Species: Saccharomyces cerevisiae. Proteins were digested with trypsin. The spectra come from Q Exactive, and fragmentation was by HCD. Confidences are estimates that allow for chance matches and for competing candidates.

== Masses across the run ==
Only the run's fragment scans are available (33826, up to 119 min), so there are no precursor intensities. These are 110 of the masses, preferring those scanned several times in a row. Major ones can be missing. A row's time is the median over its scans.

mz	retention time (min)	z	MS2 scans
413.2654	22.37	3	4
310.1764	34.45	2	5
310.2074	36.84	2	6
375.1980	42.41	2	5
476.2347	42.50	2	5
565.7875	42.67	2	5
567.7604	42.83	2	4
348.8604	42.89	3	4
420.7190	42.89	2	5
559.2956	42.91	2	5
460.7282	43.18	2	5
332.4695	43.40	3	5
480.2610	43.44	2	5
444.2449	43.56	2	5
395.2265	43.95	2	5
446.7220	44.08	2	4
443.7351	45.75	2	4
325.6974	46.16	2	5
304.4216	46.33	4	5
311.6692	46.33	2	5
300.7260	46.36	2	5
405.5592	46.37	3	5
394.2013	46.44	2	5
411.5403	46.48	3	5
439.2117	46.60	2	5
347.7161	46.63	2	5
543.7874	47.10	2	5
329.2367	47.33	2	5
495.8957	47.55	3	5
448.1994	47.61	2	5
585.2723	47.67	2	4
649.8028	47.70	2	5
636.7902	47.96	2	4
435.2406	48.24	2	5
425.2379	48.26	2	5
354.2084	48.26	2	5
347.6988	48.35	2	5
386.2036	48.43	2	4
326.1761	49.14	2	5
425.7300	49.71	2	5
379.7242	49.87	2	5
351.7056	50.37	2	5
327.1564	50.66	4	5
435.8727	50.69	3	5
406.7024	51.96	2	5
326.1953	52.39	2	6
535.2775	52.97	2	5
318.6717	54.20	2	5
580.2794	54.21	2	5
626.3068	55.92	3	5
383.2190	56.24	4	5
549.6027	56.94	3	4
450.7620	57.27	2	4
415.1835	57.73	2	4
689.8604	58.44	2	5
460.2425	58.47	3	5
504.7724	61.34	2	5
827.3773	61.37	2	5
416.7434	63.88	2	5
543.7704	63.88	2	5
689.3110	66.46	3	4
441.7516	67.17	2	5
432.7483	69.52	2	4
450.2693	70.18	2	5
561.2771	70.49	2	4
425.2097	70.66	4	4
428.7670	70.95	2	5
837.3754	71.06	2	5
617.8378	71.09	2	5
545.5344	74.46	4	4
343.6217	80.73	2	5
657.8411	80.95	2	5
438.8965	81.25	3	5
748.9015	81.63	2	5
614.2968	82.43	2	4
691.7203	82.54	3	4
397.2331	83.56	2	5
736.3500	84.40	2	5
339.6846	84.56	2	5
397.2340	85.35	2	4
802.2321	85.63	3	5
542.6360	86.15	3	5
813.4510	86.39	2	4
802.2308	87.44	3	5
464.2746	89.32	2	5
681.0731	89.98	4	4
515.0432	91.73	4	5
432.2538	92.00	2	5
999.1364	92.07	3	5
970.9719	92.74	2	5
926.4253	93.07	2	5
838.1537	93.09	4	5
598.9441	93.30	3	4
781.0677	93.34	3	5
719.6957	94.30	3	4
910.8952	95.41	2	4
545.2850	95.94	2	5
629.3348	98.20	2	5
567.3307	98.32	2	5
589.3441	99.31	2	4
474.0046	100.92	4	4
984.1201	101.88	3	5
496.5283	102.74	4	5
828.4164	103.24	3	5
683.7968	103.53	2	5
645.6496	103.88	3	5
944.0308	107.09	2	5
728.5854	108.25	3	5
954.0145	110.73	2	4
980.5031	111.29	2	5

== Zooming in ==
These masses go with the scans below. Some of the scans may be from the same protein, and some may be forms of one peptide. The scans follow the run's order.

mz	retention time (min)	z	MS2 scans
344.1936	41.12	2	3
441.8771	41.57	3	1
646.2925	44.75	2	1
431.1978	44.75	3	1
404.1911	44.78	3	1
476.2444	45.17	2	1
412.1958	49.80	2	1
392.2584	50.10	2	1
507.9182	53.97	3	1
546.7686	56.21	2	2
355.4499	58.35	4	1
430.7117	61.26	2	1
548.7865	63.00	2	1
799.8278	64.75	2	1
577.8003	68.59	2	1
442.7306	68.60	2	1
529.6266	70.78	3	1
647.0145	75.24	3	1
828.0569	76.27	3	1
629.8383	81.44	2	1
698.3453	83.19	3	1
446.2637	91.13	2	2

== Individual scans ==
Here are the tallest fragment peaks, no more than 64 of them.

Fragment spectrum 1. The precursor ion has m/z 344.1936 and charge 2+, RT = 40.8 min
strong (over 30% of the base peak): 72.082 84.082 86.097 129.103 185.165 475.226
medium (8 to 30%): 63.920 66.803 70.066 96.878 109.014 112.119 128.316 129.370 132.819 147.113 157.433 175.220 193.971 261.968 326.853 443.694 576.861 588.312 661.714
Fragment matches: -
Ranked matches: no peptide assigned

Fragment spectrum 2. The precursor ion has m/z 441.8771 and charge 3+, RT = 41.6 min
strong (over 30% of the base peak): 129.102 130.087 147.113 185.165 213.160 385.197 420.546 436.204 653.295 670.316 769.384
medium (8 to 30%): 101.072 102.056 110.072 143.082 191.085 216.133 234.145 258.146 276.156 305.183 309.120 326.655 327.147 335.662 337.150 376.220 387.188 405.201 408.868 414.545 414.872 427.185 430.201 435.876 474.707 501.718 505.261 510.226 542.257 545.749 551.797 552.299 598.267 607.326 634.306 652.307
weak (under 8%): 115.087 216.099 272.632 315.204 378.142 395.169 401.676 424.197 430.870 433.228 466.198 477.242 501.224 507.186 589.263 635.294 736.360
Fragment matches: y1-H2O = 129.102; prec-CH4SO³⁺ = 420.546; y1 = 147.113; prec-NH3³⁺ = 436.204; y1-NH3 = 130.087; y2 = 234.145; y4 = 376.220; E immonium = 102.056; y5 = 505.261; prec-H2O³⁺ = 435.876; b8²⁺ = 510.226; y6 = 634.306; y3 = 305.183; b5-NH3²⁺ = 337.150; y10²⁺ = 598.267; y2-H2O = 216.133; b8-NH3²⁺ = 501.718; b9²⁺ = 545.749; b7²⁺ = 474.707; b6-NH3²⁺ = 401.676; b10²⁺ = 589.263; b7-NH3²⁺ = 466.198; b8-H2O²⁺ = 501.224; b4-NH3²⁺ = 272.632
Ranked matches:
  KRM[Oxidation]EEEEAASK 0.99
Source protein: tRNA pseudouridine synthase 1 (PUS1, Q12211)
Likely interfering peptide: IVQHEEK, charge 2, m/z 441.74; its peaks: b2 = 213.160; y2 = 276.156; y3 = 405.201; y4 = 542.257; y5 = 670.316; b6 = 736.360; y6 = 769.384

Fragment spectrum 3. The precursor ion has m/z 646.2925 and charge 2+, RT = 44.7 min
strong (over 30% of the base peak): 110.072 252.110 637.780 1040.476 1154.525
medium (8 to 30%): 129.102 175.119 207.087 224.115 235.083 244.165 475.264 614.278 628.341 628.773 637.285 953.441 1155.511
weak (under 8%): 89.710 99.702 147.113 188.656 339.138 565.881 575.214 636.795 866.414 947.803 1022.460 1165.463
Fragment matches: H immonium = 110.072; y9 = 1040.476; y10 = 1154.525; prec-NH3²⁺ = 637.780; b2 = 252.110; prec-H2O²⁺ = 637.285; y8 = 953.441; y4 = 475.264; b2-NH3 = 235.083; y1 = 175.119; a2 = 224.115; y7 = 866.414; y9-H2O = 1022.460; b3 = 339.138
Ranked matches:
  HNSSNNYTQAR 0.99
Source protein: RNA polymerase II degradation factor 1 (DEF1, P35732)

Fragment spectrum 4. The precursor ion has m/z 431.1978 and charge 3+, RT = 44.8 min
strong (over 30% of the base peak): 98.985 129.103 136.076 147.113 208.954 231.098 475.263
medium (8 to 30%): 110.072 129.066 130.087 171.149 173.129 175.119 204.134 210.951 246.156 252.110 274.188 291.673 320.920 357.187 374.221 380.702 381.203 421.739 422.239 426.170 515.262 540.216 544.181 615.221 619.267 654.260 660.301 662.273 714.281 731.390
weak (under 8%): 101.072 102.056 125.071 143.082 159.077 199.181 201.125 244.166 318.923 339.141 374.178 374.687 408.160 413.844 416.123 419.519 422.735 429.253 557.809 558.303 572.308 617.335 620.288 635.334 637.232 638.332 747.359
The same neutral mass as scan 3, at another charge and at about the same time. Shared peaks include scan 3's b2, b3, y1 and y4.
Fragment matches: Y immonium = 136.076; y4 = 475.263; H immonium = 110.072; b6 = 654.260; y3 = 374.221; y1 = 175.119; b2 = 252.110; b5 = 540.216; y2 = 246.156; b4 = 426.170; y3-NH3 = 357.187; y5 = 638.332; b3 = 339.141; Q immonium = 101.072; b6-NH3 = 637.232; b4-H2O = 408.160
Ranked matches:
  HNSSNNYTQAR 0.99
Source protein: RNA polymerase II degradation factor 1 (DEF1, P35732)

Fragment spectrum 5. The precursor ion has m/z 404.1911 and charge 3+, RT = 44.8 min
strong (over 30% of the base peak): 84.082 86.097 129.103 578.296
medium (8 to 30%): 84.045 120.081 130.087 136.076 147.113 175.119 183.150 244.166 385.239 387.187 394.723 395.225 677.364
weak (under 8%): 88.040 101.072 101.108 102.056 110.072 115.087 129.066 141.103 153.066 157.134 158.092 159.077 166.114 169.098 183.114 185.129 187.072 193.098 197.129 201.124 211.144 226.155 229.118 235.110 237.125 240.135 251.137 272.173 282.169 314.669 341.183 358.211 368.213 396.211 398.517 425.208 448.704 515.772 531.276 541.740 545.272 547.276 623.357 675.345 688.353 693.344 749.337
Fragment matches: K-NH3 immonium = 84.082; y1-H2O = 129.103; y1 = 147.113; y1-NH3 = 130.087; E-H2O immonium = 84.045; F immonium = 120.081; y4-H2O²⁺ = 251.137; a1 = 101.108; D immonium = 88.040; prec-NH3³⁺ = 398.517; E immonium = 102.056; y6 = 749.337; y9²⁺ = 541.740; b2-NH3 = 183.114; y7²⁺ = 448.704
Ranked matches:
  KADFDDEKDK 0.90
Source protein: tRNA pseudouridine synthase 1 (PUS1, Q12211)

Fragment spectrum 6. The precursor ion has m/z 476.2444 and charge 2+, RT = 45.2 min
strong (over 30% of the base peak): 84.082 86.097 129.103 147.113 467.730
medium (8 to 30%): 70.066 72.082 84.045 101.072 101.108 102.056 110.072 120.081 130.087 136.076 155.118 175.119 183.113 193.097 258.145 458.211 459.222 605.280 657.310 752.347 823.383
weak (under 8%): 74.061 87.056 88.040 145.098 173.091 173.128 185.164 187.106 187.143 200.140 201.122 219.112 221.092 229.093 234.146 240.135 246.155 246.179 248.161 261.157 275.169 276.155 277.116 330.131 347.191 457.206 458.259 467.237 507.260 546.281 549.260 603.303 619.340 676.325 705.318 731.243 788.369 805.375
Fragment matches: K-NH3 immonium = 84.082; y1-H2O = 129.103; y1 = 147.113; prec-NH3²⁺ = 467.730; y7 = 823.383; y6 = 752.347; y1-NH3 = 130.087; E-H2O immonium = 84.045; y2-H2O = 258.145; b4-NH3 = 459.222; E immonium = 102.056; a1 = 101.108; y5 = 605.280; b2-NH3 = 183.113; F immonium = 120.081; y2 = 276.155; y3 = 347.191; b2 = 200.140; b7 = 805.375; prec-H2O²⁺ = 467.237; internal EEA = 330.131; b6 = 676.325
Ranked matches:
  KAFEEAEK 0.99
Source protein: Cell division control protein 48 (CDC48, P25694)

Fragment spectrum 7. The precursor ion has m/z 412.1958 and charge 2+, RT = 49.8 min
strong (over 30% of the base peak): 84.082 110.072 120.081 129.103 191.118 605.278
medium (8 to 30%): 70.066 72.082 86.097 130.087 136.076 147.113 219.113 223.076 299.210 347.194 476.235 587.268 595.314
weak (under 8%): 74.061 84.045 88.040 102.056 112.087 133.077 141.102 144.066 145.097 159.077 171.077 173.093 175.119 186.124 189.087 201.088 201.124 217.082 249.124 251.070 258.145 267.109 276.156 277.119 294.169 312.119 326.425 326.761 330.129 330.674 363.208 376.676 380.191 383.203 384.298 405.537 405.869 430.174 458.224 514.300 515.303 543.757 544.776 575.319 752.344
Against scan 6, the neutral mass is about 128.10 Da lighter. Shared peaks include scan 6's y1, y2, y3, y5 and y6.
Fragment matches: a2 = 191.118; F immonium = 120.081; y5 = 605.278; y1-H2O = 129.103; K-NH3 immonium = 84.082; b2 = 219.113; y1 = 147.113; y4 = 476.235; y3 = 347.194; y5-H2O = 587.268; y1-NH3 = 130.087; y6²⁺ = 376.676; y2-H2O = 258.145; y6 = 752.344; y2 = 276.156; E immonium = 102.056; internal EEA-H2O = 312.119; internal EA = 201.088; internal FE = 277.119; E-H2O immonium = 84.045; internal FE-CO = 249.124; y4-H2O = 458.224; internal EEA = 330.129; internal EA-CO = 173.093
Ranked matches:
  AFEEAEK 0.99
Source protein: Cell division control protein 48 (CDC48, P25694)

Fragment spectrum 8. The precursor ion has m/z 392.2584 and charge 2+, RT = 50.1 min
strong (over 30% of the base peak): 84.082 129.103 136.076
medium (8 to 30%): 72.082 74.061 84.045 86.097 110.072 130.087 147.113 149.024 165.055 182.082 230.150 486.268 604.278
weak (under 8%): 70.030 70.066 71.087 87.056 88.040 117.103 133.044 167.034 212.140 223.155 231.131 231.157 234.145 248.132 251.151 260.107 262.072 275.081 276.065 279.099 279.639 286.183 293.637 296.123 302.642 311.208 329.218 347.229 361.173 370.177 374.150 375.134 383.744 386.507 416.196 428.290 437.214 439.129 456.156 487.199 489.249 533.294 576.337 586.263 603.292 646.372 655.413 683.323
Fragment matches: y1-H2O = 129.103; K-NH3 immonium = 84.082; L/I immonium = 86.097; y1 = 147.113; y1-NH3 = 130.087; prec-NH3²⁺ = 383.744; N immonium = 87.056; y6 = 655.413; y4 = 428.290; P immonium = 70.066
Ranked matches:
  KLNPALK 0.90
Source protein: RNA polymerase II degradation factor 1 (DEF1, P35732)
Likely interfering peptide: HLADLSK, charge 2, m/z 392.22; its peaks: y2 = 234.145; b2 = 251.151; y3 = 347.229; b4 = 437.214; y5 = 533.294; y6 = 646.372

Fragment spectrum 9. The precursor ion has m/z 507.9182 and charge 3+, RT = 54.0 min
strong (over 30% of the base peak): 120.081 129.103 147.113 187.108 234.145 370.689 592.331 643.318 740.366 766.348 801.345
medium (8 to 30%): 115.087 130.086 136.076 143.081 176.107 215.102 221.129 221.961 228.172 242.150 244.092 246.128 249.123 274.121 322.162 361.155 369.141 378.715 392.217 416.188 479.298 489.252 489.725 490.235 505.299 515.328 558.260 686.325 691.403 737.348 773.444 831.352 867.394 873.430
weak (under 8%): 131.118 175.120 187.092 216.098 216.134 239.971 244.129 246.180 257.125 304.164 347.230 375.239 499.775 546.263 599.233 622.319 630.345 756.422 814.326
Fragment matches: y1-H2O = 129.103; y2 = 234.145; y6 = 592.331; y1 = 147.113; y7 = 691.403; y4 = 392.217; y1-NH3 = 130.086; y5 = 505.299; b7 = 831.352; a2 = 216.134; b7-NH3 = 814.326; b2 = 244.129; b5-NH3 = 599.233; b3²⁺ = 187.092
Ranked matches:
  DKEENSQVSLGTSK 0.99
Source protein: DNA topoisomerase 1 (TOP1, P04786)
Likely interfering peptide: AANEDPASIK, charge 2, m/z 508.26; its peaks: b2 = 143.081; b3 = 257.125; y3 = 347.230; y6 = 630.345; y8 = 873.430

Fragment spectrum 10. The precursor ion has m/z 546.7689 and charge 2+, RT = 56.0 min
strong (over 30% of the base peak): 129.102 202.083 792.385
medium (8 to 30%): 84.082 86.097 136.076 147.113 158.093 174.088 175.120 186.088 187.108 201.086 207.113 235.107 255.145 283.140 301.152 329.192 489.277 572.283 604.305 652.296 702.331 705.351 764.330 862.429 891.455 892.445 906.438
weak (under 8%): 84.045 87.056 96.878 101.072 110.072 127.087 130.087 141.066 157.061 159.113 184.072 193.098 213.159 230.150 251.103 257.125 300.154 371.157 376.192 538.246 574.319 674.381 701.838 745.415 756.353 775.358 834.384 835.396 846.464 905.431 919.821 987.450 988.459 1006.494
Fragment matches: y7 = 792.385; b2 = 202.083; y8 = 891.455; y6 = 705.351; a2 = 174.088; b3 = 301.152; b3-H2O = 283.140; L/I immonium = 86.097; y1-NH3 = 158.093; y1 = 175.120; y4 = 489.277; internal SV = 187.108; y5 = 604.305; internal SV-CO = 159.113; prec-NH3²⁺ = 538.246; b2-H2O = 184.072; a1 = 87.056; y3 = 376.192; b4-NH3 = 371.157; y7-NH3 = 775.358
Ranked matches:
  NSVSTDLNSR 0.99
Source protein: ATP-dependent RNA helicase MAK5 (MAK5, P38112)

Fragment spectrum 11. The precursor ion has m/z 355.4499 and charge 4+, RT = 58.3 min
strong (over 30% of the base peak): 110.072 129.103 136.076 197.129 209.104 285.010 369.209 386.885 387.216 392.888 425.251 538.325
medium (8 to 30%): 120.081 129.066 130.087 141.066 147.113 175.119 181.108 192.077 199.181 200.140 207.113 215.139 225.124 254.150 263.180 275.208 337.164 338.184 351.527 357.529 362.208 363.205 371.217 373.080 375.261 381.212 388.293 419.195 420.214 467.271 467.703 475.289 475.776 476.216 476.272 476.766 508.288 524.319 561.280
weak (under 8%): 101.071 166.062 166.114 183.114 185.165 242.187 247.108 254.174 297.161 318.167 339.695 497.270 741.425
Fragment matches: y10³⁺ = 392.888; y1-H2O = 129.103; H immonium = 110.072; y9³⁺ = 369.209; y1 = 147.113; y8-NH3²⁺ = 476.272; y1-NH3 = 130.087; y4²⁺ = 263.180; y6²⁺ = 371.217; y8-H2O²⁺ = 475.776; b5-H2O = 561.280; internal AHQ = 337.164; y6-H2O²⁺ = 362.208; y3 = 388.293; a2 = 215.139; b2-H2O = 225.124; y2 = 275.208; y6 = 741.425; Q immonium = 101.071
Ranked matches:
  ELAHQVTDHLKK 0.99
Source protein: ATP-dependent RNA helicase MAK5 (MAK5, P38112)

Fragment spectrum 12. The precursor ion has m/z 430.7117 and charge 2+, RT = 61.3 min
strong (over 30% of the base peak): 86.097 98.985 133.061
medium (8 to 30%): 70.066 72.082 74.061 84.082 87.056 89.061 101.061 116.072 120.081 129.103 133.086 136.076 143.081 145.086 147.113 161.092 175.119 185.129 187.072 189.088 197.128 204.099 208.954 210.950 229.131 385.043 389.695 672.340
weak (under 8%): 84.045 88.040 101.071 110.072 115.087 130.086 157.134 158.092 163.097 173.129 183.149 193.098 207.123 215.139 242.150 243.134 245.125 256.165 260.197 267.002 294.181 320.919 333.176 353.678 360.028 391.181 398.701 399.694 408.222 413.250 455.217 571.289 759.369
Fragment matches: a1 = 74.061; y1-H2O = 129.103; a2 = 161.092; N immonium = 87.056; Y immonium = 136.076; y1 = 147.113; y5 = 672.340; K-NH3 immonium = 84.082; b2 = 189.088; F immonium = 120.081; y2 = 294.181; y3 = 408.222; y4 = 571.289; y6 = 759.369; y1-NH3 = 130.086
Ranked matches:
  TSTYNFK 0.99
Source protein: Ribonucleoside-diphosphate reductase large chain 1 (RNR1, P21524)

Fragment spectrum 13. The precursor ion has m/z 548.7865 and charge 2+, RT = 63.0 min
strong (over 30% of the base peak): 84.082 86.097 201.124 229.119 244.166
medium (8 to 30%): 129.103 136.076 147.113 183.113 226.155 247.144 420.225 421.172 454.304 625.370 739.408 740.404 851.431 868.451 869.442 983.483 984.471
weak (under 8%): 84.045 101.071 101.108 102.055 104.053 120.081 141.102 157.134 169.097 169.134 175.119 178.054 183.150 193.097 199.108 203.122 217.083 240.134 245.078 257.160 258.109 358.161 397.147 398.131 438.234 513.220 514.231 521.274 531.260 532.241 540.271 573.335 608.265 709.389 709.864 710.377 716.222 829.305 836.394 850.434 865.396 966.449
Fragment matches: L/I immonium = 86.097; y2 = 244.166; b2 = 229.119; K-NH3 immonium = 84.082; a2 = 201.124; y4 = 454.304; y8 = 868.451; y9 = 983.483; y1-H2O = 129.103; y6 = 625.370; y7 = 739.408; y1 = 147.113; y8-NH3 = 851.431; y2-H2O = 226.155; internal DE = 245.078; b3 = 358.161; E immonium = 102.055; y9-NH3 = 966.449; internal DE-CO = 217.083; y8-H2O = 850.434; prec-NH3²⁺ = 540.271; E-H2O immonium = 84.045; K immonium = 101.108
Ranked matches:
  LDENGNPLPK 0.99
Source protein: tRNA pseudouridine synthase 1 (PUS1, Q12211)

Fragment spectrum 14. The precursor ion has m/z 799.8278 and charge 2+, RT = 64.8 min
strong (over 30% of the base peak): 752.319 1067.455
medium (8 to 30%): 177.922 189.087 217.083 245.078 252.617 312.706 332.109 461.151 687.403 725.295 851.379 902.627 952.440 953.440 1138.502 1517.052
Fragment matches: y6 = 752.319; y9 = 1067.455; y7 = 851.379; b2 = 217.083; internal ED = 245.078; y10 = 1138.502; b3 = 332.109; a2 = 189.087; b4 = 461.151; y8 = 952.440
Ranked matches:
  SEDEADTVGC[Carbamidomethyl]C[Carbamidomethyl]SLR 0.99
Source protein: DNA topoisomerase 1 (TOP1, P04786)

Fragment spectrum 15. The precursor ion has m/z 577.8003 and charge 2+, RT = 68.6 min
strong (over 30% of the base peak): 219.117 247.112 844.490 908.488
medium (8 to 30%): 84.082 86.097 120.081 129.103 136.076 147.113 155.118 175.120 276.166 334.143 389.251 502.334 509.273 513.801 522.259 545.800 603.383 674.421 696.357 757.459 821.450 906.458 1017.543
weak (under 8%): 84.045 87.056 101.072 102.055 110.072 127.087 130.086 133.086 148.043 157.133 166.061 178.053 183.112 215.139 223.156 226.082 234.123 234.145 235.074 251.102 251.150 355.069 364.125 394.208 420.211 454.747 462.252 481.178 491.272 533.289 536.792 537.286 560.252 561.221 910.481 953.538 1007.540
Fragment matches: a2 = 219.117; y8 = 908.488; y8-CH4SO = 844.490; b2 = 247.112; L/I immonium = 86.097; y6 = 674.421; prec-CH4SO²⁺ = 545.800; y2 = 276.166; y5 = 603.383; y3 = 389.251; y1 = 175.120; y7 = 821.450; y4 = 502.334; b3 = 334.143; y7-CH4SO = 757.459; b2-CH4SO = 183.112; y8²⁺ = 454.747; internal SM[Oxidation] = 235.074; internal TL = 215.139; b4 = 481.178
Ranked matches:
  M[Oxidation]VSM[Oxidation]ATLITR 0.99
Source protein: tRNA pseudouridine synthase 1 (PUS1, Q12211)

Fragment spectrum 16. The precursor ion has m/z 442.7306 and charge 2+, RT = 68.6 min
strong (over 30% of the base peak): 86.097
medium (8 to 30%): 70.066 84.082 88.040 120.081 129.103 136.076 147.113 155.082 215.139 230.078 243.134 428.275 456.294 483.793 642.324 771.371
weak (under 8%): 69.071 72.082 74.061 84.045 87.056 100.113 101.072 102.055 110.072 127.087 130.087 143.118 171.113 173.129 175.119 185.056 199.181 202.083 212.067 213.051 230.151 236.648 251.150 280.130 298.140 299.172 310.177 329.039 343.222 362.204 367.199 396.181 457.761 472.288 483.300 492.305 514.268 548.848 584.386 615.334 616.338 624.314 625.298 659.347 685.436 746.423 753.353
Fragment matches: L/I immonium = 86.097; y1-H2O = 129.103; a2 = 215.139; K-NH3 immonium = 84.082; y5 = 642.324; y1 = 147.113; Y immonium = 136.076; F immonium = 120.081; y6 = 771.371; b2 = 243.134; y5-NH3 = 625.298; y3 = 367.199; Q immonium = 101.072; y1-NH3 = 130.087; y4 = 514.268; E-H2O immonium = 84.045; E immonium = 102.055; y6-H2O = 753.353; y2 = 310.177
Ranked matches:
  LEQFGYK 0.99
Source protein: tRNA pseudouridine synthase 1 (PUS1, Q12211)

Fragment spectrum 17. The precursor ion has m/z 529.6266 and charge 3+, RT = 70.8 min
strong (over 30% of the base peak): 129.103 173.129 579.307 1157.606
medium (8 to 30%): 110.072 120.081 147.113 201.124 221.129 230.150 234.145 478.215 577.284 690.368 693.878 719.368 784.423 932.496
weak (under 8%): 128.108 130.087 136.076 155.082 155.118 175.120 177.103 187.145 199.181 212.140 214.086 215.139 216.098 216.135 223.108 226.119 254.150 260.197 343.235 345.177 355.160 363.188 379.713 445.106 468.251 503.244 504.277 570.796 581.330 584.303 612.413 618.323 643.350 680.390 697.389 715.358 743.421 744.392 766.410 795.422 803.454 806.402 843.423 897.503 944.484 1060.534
Fragment matches: a2 = 173.129; y1-H2O = 129.103; y10²⁺ = 579.307; y10 = 1157.606; y6 = 690.368; y12²⁺ = 693.878; y5 = 577.284; b2 = 201.124; internal TK = 230.150; y2 = 234.145; y4 = 478.215; y1 = 147.113; b7 = 784.423; y8 = 932.496; internal TK-H2O = 212.140; internal PQ = 226.119; internal PQE = 355.160; y7 = 803.454; y1-NH3 = 130.087; y3 = 363.188; y3-H2O = 345.177; y11²⁺ = 643.350; y10-NH3²⁺ = 570.796; b7-H2O = 766.410; y2-H2O = 216.135; internal PQEII = 581.330; b8 = 897.503
Ranked matches:
  TVTKPQEIIVDESK 0.99
Source protein: ATP-dependent RNA helicase MAK5 (MAK5, P38112)

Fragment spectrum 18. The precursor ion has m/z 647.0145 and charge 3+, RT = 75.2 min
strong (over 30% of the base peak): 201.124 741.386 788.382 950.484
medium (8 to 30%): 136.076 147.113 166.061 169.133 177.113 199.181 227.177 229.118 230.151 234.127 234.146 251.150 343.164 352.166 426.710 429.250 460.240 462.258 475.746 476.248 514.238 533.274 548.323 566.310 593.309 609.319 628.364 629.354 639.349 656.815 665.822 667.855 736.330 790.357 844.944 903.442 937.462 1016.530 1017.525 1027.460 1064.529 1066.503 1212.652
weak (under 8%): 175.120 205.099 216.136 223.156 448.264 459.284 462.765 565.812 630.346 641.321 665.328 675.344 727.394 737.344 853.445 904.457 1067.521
Fragment matches: b2 = 251.150; y7 = 790.357; y8 = 903.442; y11 = 1212.652; y15²⁺ = 844.944; y9 = 1016.530; y16³⁺ = 609.319; y1 = 147.113; y2 = 234.146; b8²⁺ = 462.258; y4 = 460.240; y2-H2O = 216.136; y16-H2O²⁺ = 904.457; b15²⁺ = 853.445; a2 = 223.156; b6 = 727.394
Ranked matches:
  IHFNSKPVIIDTNPESK 0.99
Source protein: ATP-dependent RNA helicase MAK5 (MAK5, P38112)

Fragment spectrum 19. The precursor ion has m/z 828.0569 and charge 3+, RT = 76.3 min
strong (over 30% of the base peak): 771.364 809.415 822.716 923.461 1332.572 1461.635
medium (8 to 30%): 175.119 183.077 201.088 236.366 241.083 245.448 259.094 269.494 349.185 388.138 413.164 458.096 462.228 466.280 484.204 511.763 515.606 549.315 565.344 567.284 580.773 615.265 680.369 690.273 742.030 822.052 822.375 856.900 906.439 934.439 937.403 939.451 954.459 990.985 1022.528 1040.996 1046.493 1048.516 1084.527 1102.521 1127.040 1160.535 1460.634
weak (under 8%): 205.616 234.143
Fragment matches: y7 = 923.461; b6 = 771.364; b12 M+1 = 1461.635; prec-NH3³⁺ M+1 = 822.716; b11 = 1332.572; y6 = 809.415; b2-H2O = 241.083; y8 = 1022.528; b12 = 1460.634; y4 = 565.344; b8 = 939.451; y7-NH3 = 906.439; y1 = 175.119; y9-NH3²⁺ = 567.284; prec-H2O³⁺ = 822.052; y15²⁺ = 934.439; b9 = 1102.521; y5 = 680.369; prec-NH3³⁺ = 822.375; y3 = 466.280; internal PAYDDQ = 690.273; b5 = 615.265; y7²⁺ = 462.228; y8²⁺ = 511.763; b9-H2O = 1084.527; y16²⁺ = 990.985; b2 = 259.094; b3 = 388.138; y18³⁺ = 742.030
Ranked matches:
  [Acetyl]-SEENLRPAYDDQVNEDVYKR 0.99
Source protein: tRNA pseudouridine synthase 1 (PUS1, Q12211)

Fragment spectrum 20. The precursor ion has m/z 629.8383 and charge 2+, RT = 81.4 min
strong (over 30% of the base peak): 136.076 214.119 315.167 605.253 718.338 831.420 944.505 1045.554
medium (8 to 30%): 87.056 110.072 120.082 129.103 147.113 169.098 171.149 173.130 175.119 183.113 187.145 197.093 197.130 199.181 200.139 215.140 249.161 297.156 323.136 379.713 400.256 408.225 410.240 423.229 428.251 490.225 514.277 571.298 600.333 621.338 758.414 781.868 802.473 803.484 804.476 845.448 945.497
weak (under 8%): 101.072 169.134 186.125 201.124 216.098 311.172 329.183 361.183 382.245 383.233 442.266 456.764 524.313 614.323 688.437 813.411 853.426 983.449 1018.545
Fragment matches: y6 = 718.338; y7 = 831.420; y9 = 1045.554; b2 = 214.119; y5 = 605.253; b3 = 315.167; y8 = 944.505; b3-H2O = 297.156; y1 = 175.119; b4-H2O = 410.240; y4 = 490.225; b4 = 428.251; y9-H2O²⁺ = 514.277; internal TL = 215.140; b2-NH3 = 197.093; internal TL-H2O = 197.130; y10-H2O²⁺ = 571.298; N immonium = 87.056; internal TL-CO = 187.145; a4 = 400.256; b5-NH3 = 524.313; y3 = 361.183; internal NT = 216.098; internal NTL = 329.183; internal NTL-H2O = 311.172; y7-H2O = 813.411; internal NTLI = 442.266; a2 = 186.125
Ranked matches:
  VNTLILDEADR 0.99
Source protein: ATP-dependent RNA helicase MAK5 (MAK5, P38112)

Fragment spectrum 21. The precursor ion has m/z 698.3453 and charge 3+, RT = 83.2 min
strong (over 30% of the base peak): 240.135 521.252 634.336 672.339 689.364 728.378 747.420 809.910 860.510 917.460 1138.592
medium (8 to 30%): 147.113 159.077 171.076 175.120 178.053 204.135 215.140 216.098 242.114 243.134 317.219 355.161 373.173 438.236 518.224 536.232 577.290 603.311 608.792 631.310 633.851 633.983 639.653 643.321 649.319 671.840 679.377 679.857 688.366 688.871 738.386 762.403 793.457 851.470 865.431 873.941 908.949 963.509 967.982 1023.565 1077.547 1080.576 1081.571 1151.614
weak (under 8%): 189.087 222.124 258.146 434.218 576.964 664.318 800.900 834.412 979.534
Fragment matches: y14²⁺ = 809.910; y13²⁺ = 728.378; y16²⁺ = 917.460; y12²⁺ M+1 = 672.339; y12²⁺ = 671.840; y15-NH3²⁺ = 865.431; b3-H2O = 242.114; y3 = 317.219; y17²⁺ = 967.982; y15²⁺ = 873.941; y1 = 147.113; y6 = 679.377; b2 = 159.077; y11²⁺ = 643.321; y9 = 1077.547; y8 = 963.509; y16-NH3²⁺ = 908.949; y2 = 204.135; y14-H2O²⁺ = 800.900
Ranked matches:
  ASTSQYLGAHNFHNFTLGK 0.99
Source protein: tRNA pseudouridine synthase 1 (PUS1, Q12211)
Likely interfering peptide: EKDYIILSC[Carbamidomethyl]VR, charge 2, m/z 698.37; its peaks: y1 = 175.120; b2 = 258.146; b3 = 373.173; y3 = 434.218; y4 = 521.252; b4 = 536.232; y5 = 634.336; b5 = 649.319; y6 = 747.420; b6 = 762.403; y8 = 1023.565; y9 = 1138.592

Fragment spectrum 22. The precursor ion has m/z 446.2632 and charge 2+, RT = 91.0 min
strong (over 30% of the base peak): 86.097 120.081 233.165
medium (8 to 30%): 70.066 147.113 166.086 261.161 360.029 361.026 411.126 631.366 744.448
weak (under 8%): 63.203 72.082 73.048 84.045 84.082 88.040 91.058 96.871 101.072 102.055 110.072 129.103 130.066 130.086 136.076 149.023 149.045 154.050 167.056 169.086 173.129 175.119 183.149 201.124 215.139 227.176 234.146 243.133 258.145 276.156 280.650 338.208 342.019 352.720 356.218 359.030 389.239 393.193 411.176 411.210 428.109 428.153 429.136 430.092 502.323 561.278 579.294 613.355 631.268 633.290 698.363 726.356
Fragment matches: F immonium = 120.081; a2 = 233.165; L/I immonium = 86.097; y5 = 631.366; b2 = 261.161; y6 = 744.448; y1 = 147.113; y1-H2O = 129.103; internal LE = 243.133; y4 = 502.323; y3 = 389.239; K-NH3 immonium = 84.082; y5-H2O = 613.355; y2 = 276.156; E-H2O immonium = 84.045; y2-H2O = 258.145; internal LEL = 356.218; y1-NH3 = 130.086; E immonium = 102.055; internal LEL-H2O = 338.208; internal LE-CO = 215.139; internal LL = 227.176
Ranked matches:
  FLELLEK 0.99
Source protein: ATP-dependent RNA helicase MAK5 (MAK5, P38112)

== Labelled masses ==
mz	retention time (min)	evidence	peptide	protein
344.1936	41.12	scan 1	not assigned	-
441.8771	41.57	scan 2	KRM[Oxidation]EEEEAASK	PUS1
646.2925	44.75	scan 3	HNSSNNYTQAR	DEF1
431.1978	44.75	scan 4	HNSSNNYTQAR	DEF1
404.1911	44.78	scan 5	KADFDDEKDK	PUS1
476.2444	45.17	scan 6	KAFEEAEK	CDC48
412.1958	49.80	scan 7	AFEEAEK	CDC48
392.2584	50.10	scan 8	KLNPALK	DEF1
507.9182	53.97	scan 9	DKEENSQVSLGTSK	TOP1
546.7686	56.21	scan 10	NSVSTDLNSR	MAK5
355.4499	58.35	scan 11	ELAHQVTDHLKK	MAK5
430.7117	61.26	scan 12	TSTYNFK	RNR1
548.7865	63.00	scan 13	LDENGNPLPK	PUS1
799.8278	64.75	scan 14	SEDEADTVGC[Carbamidomethyl]C[Carbamidomethyl]SLR	TOP1
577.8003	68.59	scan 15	M[Oxidation]VSM[Oxidation]ATLITR	PUS1
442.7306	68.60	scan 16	LEQFGYK	PUS1
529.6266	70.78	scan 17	TVTKPQEIIVDESK	MAK5
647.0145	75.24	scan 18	IHFNSKPVIIDTNPESK	MAK5
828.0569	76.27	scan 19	[Acetyl]-SEENLRPAYDDQVNEDVYKR	PUS1
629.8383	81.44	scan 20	VNTLILDEADR	MAK5
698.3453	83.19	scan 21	ASTSQYLGAHNFHNFTLGK	PUS1
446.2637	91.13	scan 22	FLELLEK	MAK5

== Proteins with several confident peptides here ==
- Scans 2, 5, 13, 15, 16, 19 and 21: 7 peptides of tRNA pseudouridine synthase 1 (PUS1, Q12211). These scans cover residues 2-21, 32-41, 59-68, 299-317, 364-373, 414-420 and 512-522 of its 544 residues.
- Scans 3, 4 and 8: 2 peptides of RNA polymerase II degradation factor 1 (DEF1, P35732). These scans cover residues 17-23 and 116-126 of its 738 residues.
- Scans 6 and 7: 2 peptides of Cell division control protein 48 (CDC48, P25694). These scans cover residues 298-305 of its 835 residues.
- Scans 9 and 14: 2 peptides of DNA topoisomerase 1 (TOP1, P04786). These scans cover residues 426-439 and 711-724 of its 769 residues.
- Scans 10, 11, 17, 18, 20 and 22: 6 peptides of ATP-dependent RNA helicase MAK5 (MAK5, P38112). These scans cover residues 12-25, 254-265, 310-316, 327-337, 418-434 and 603-612 of its 773 residues.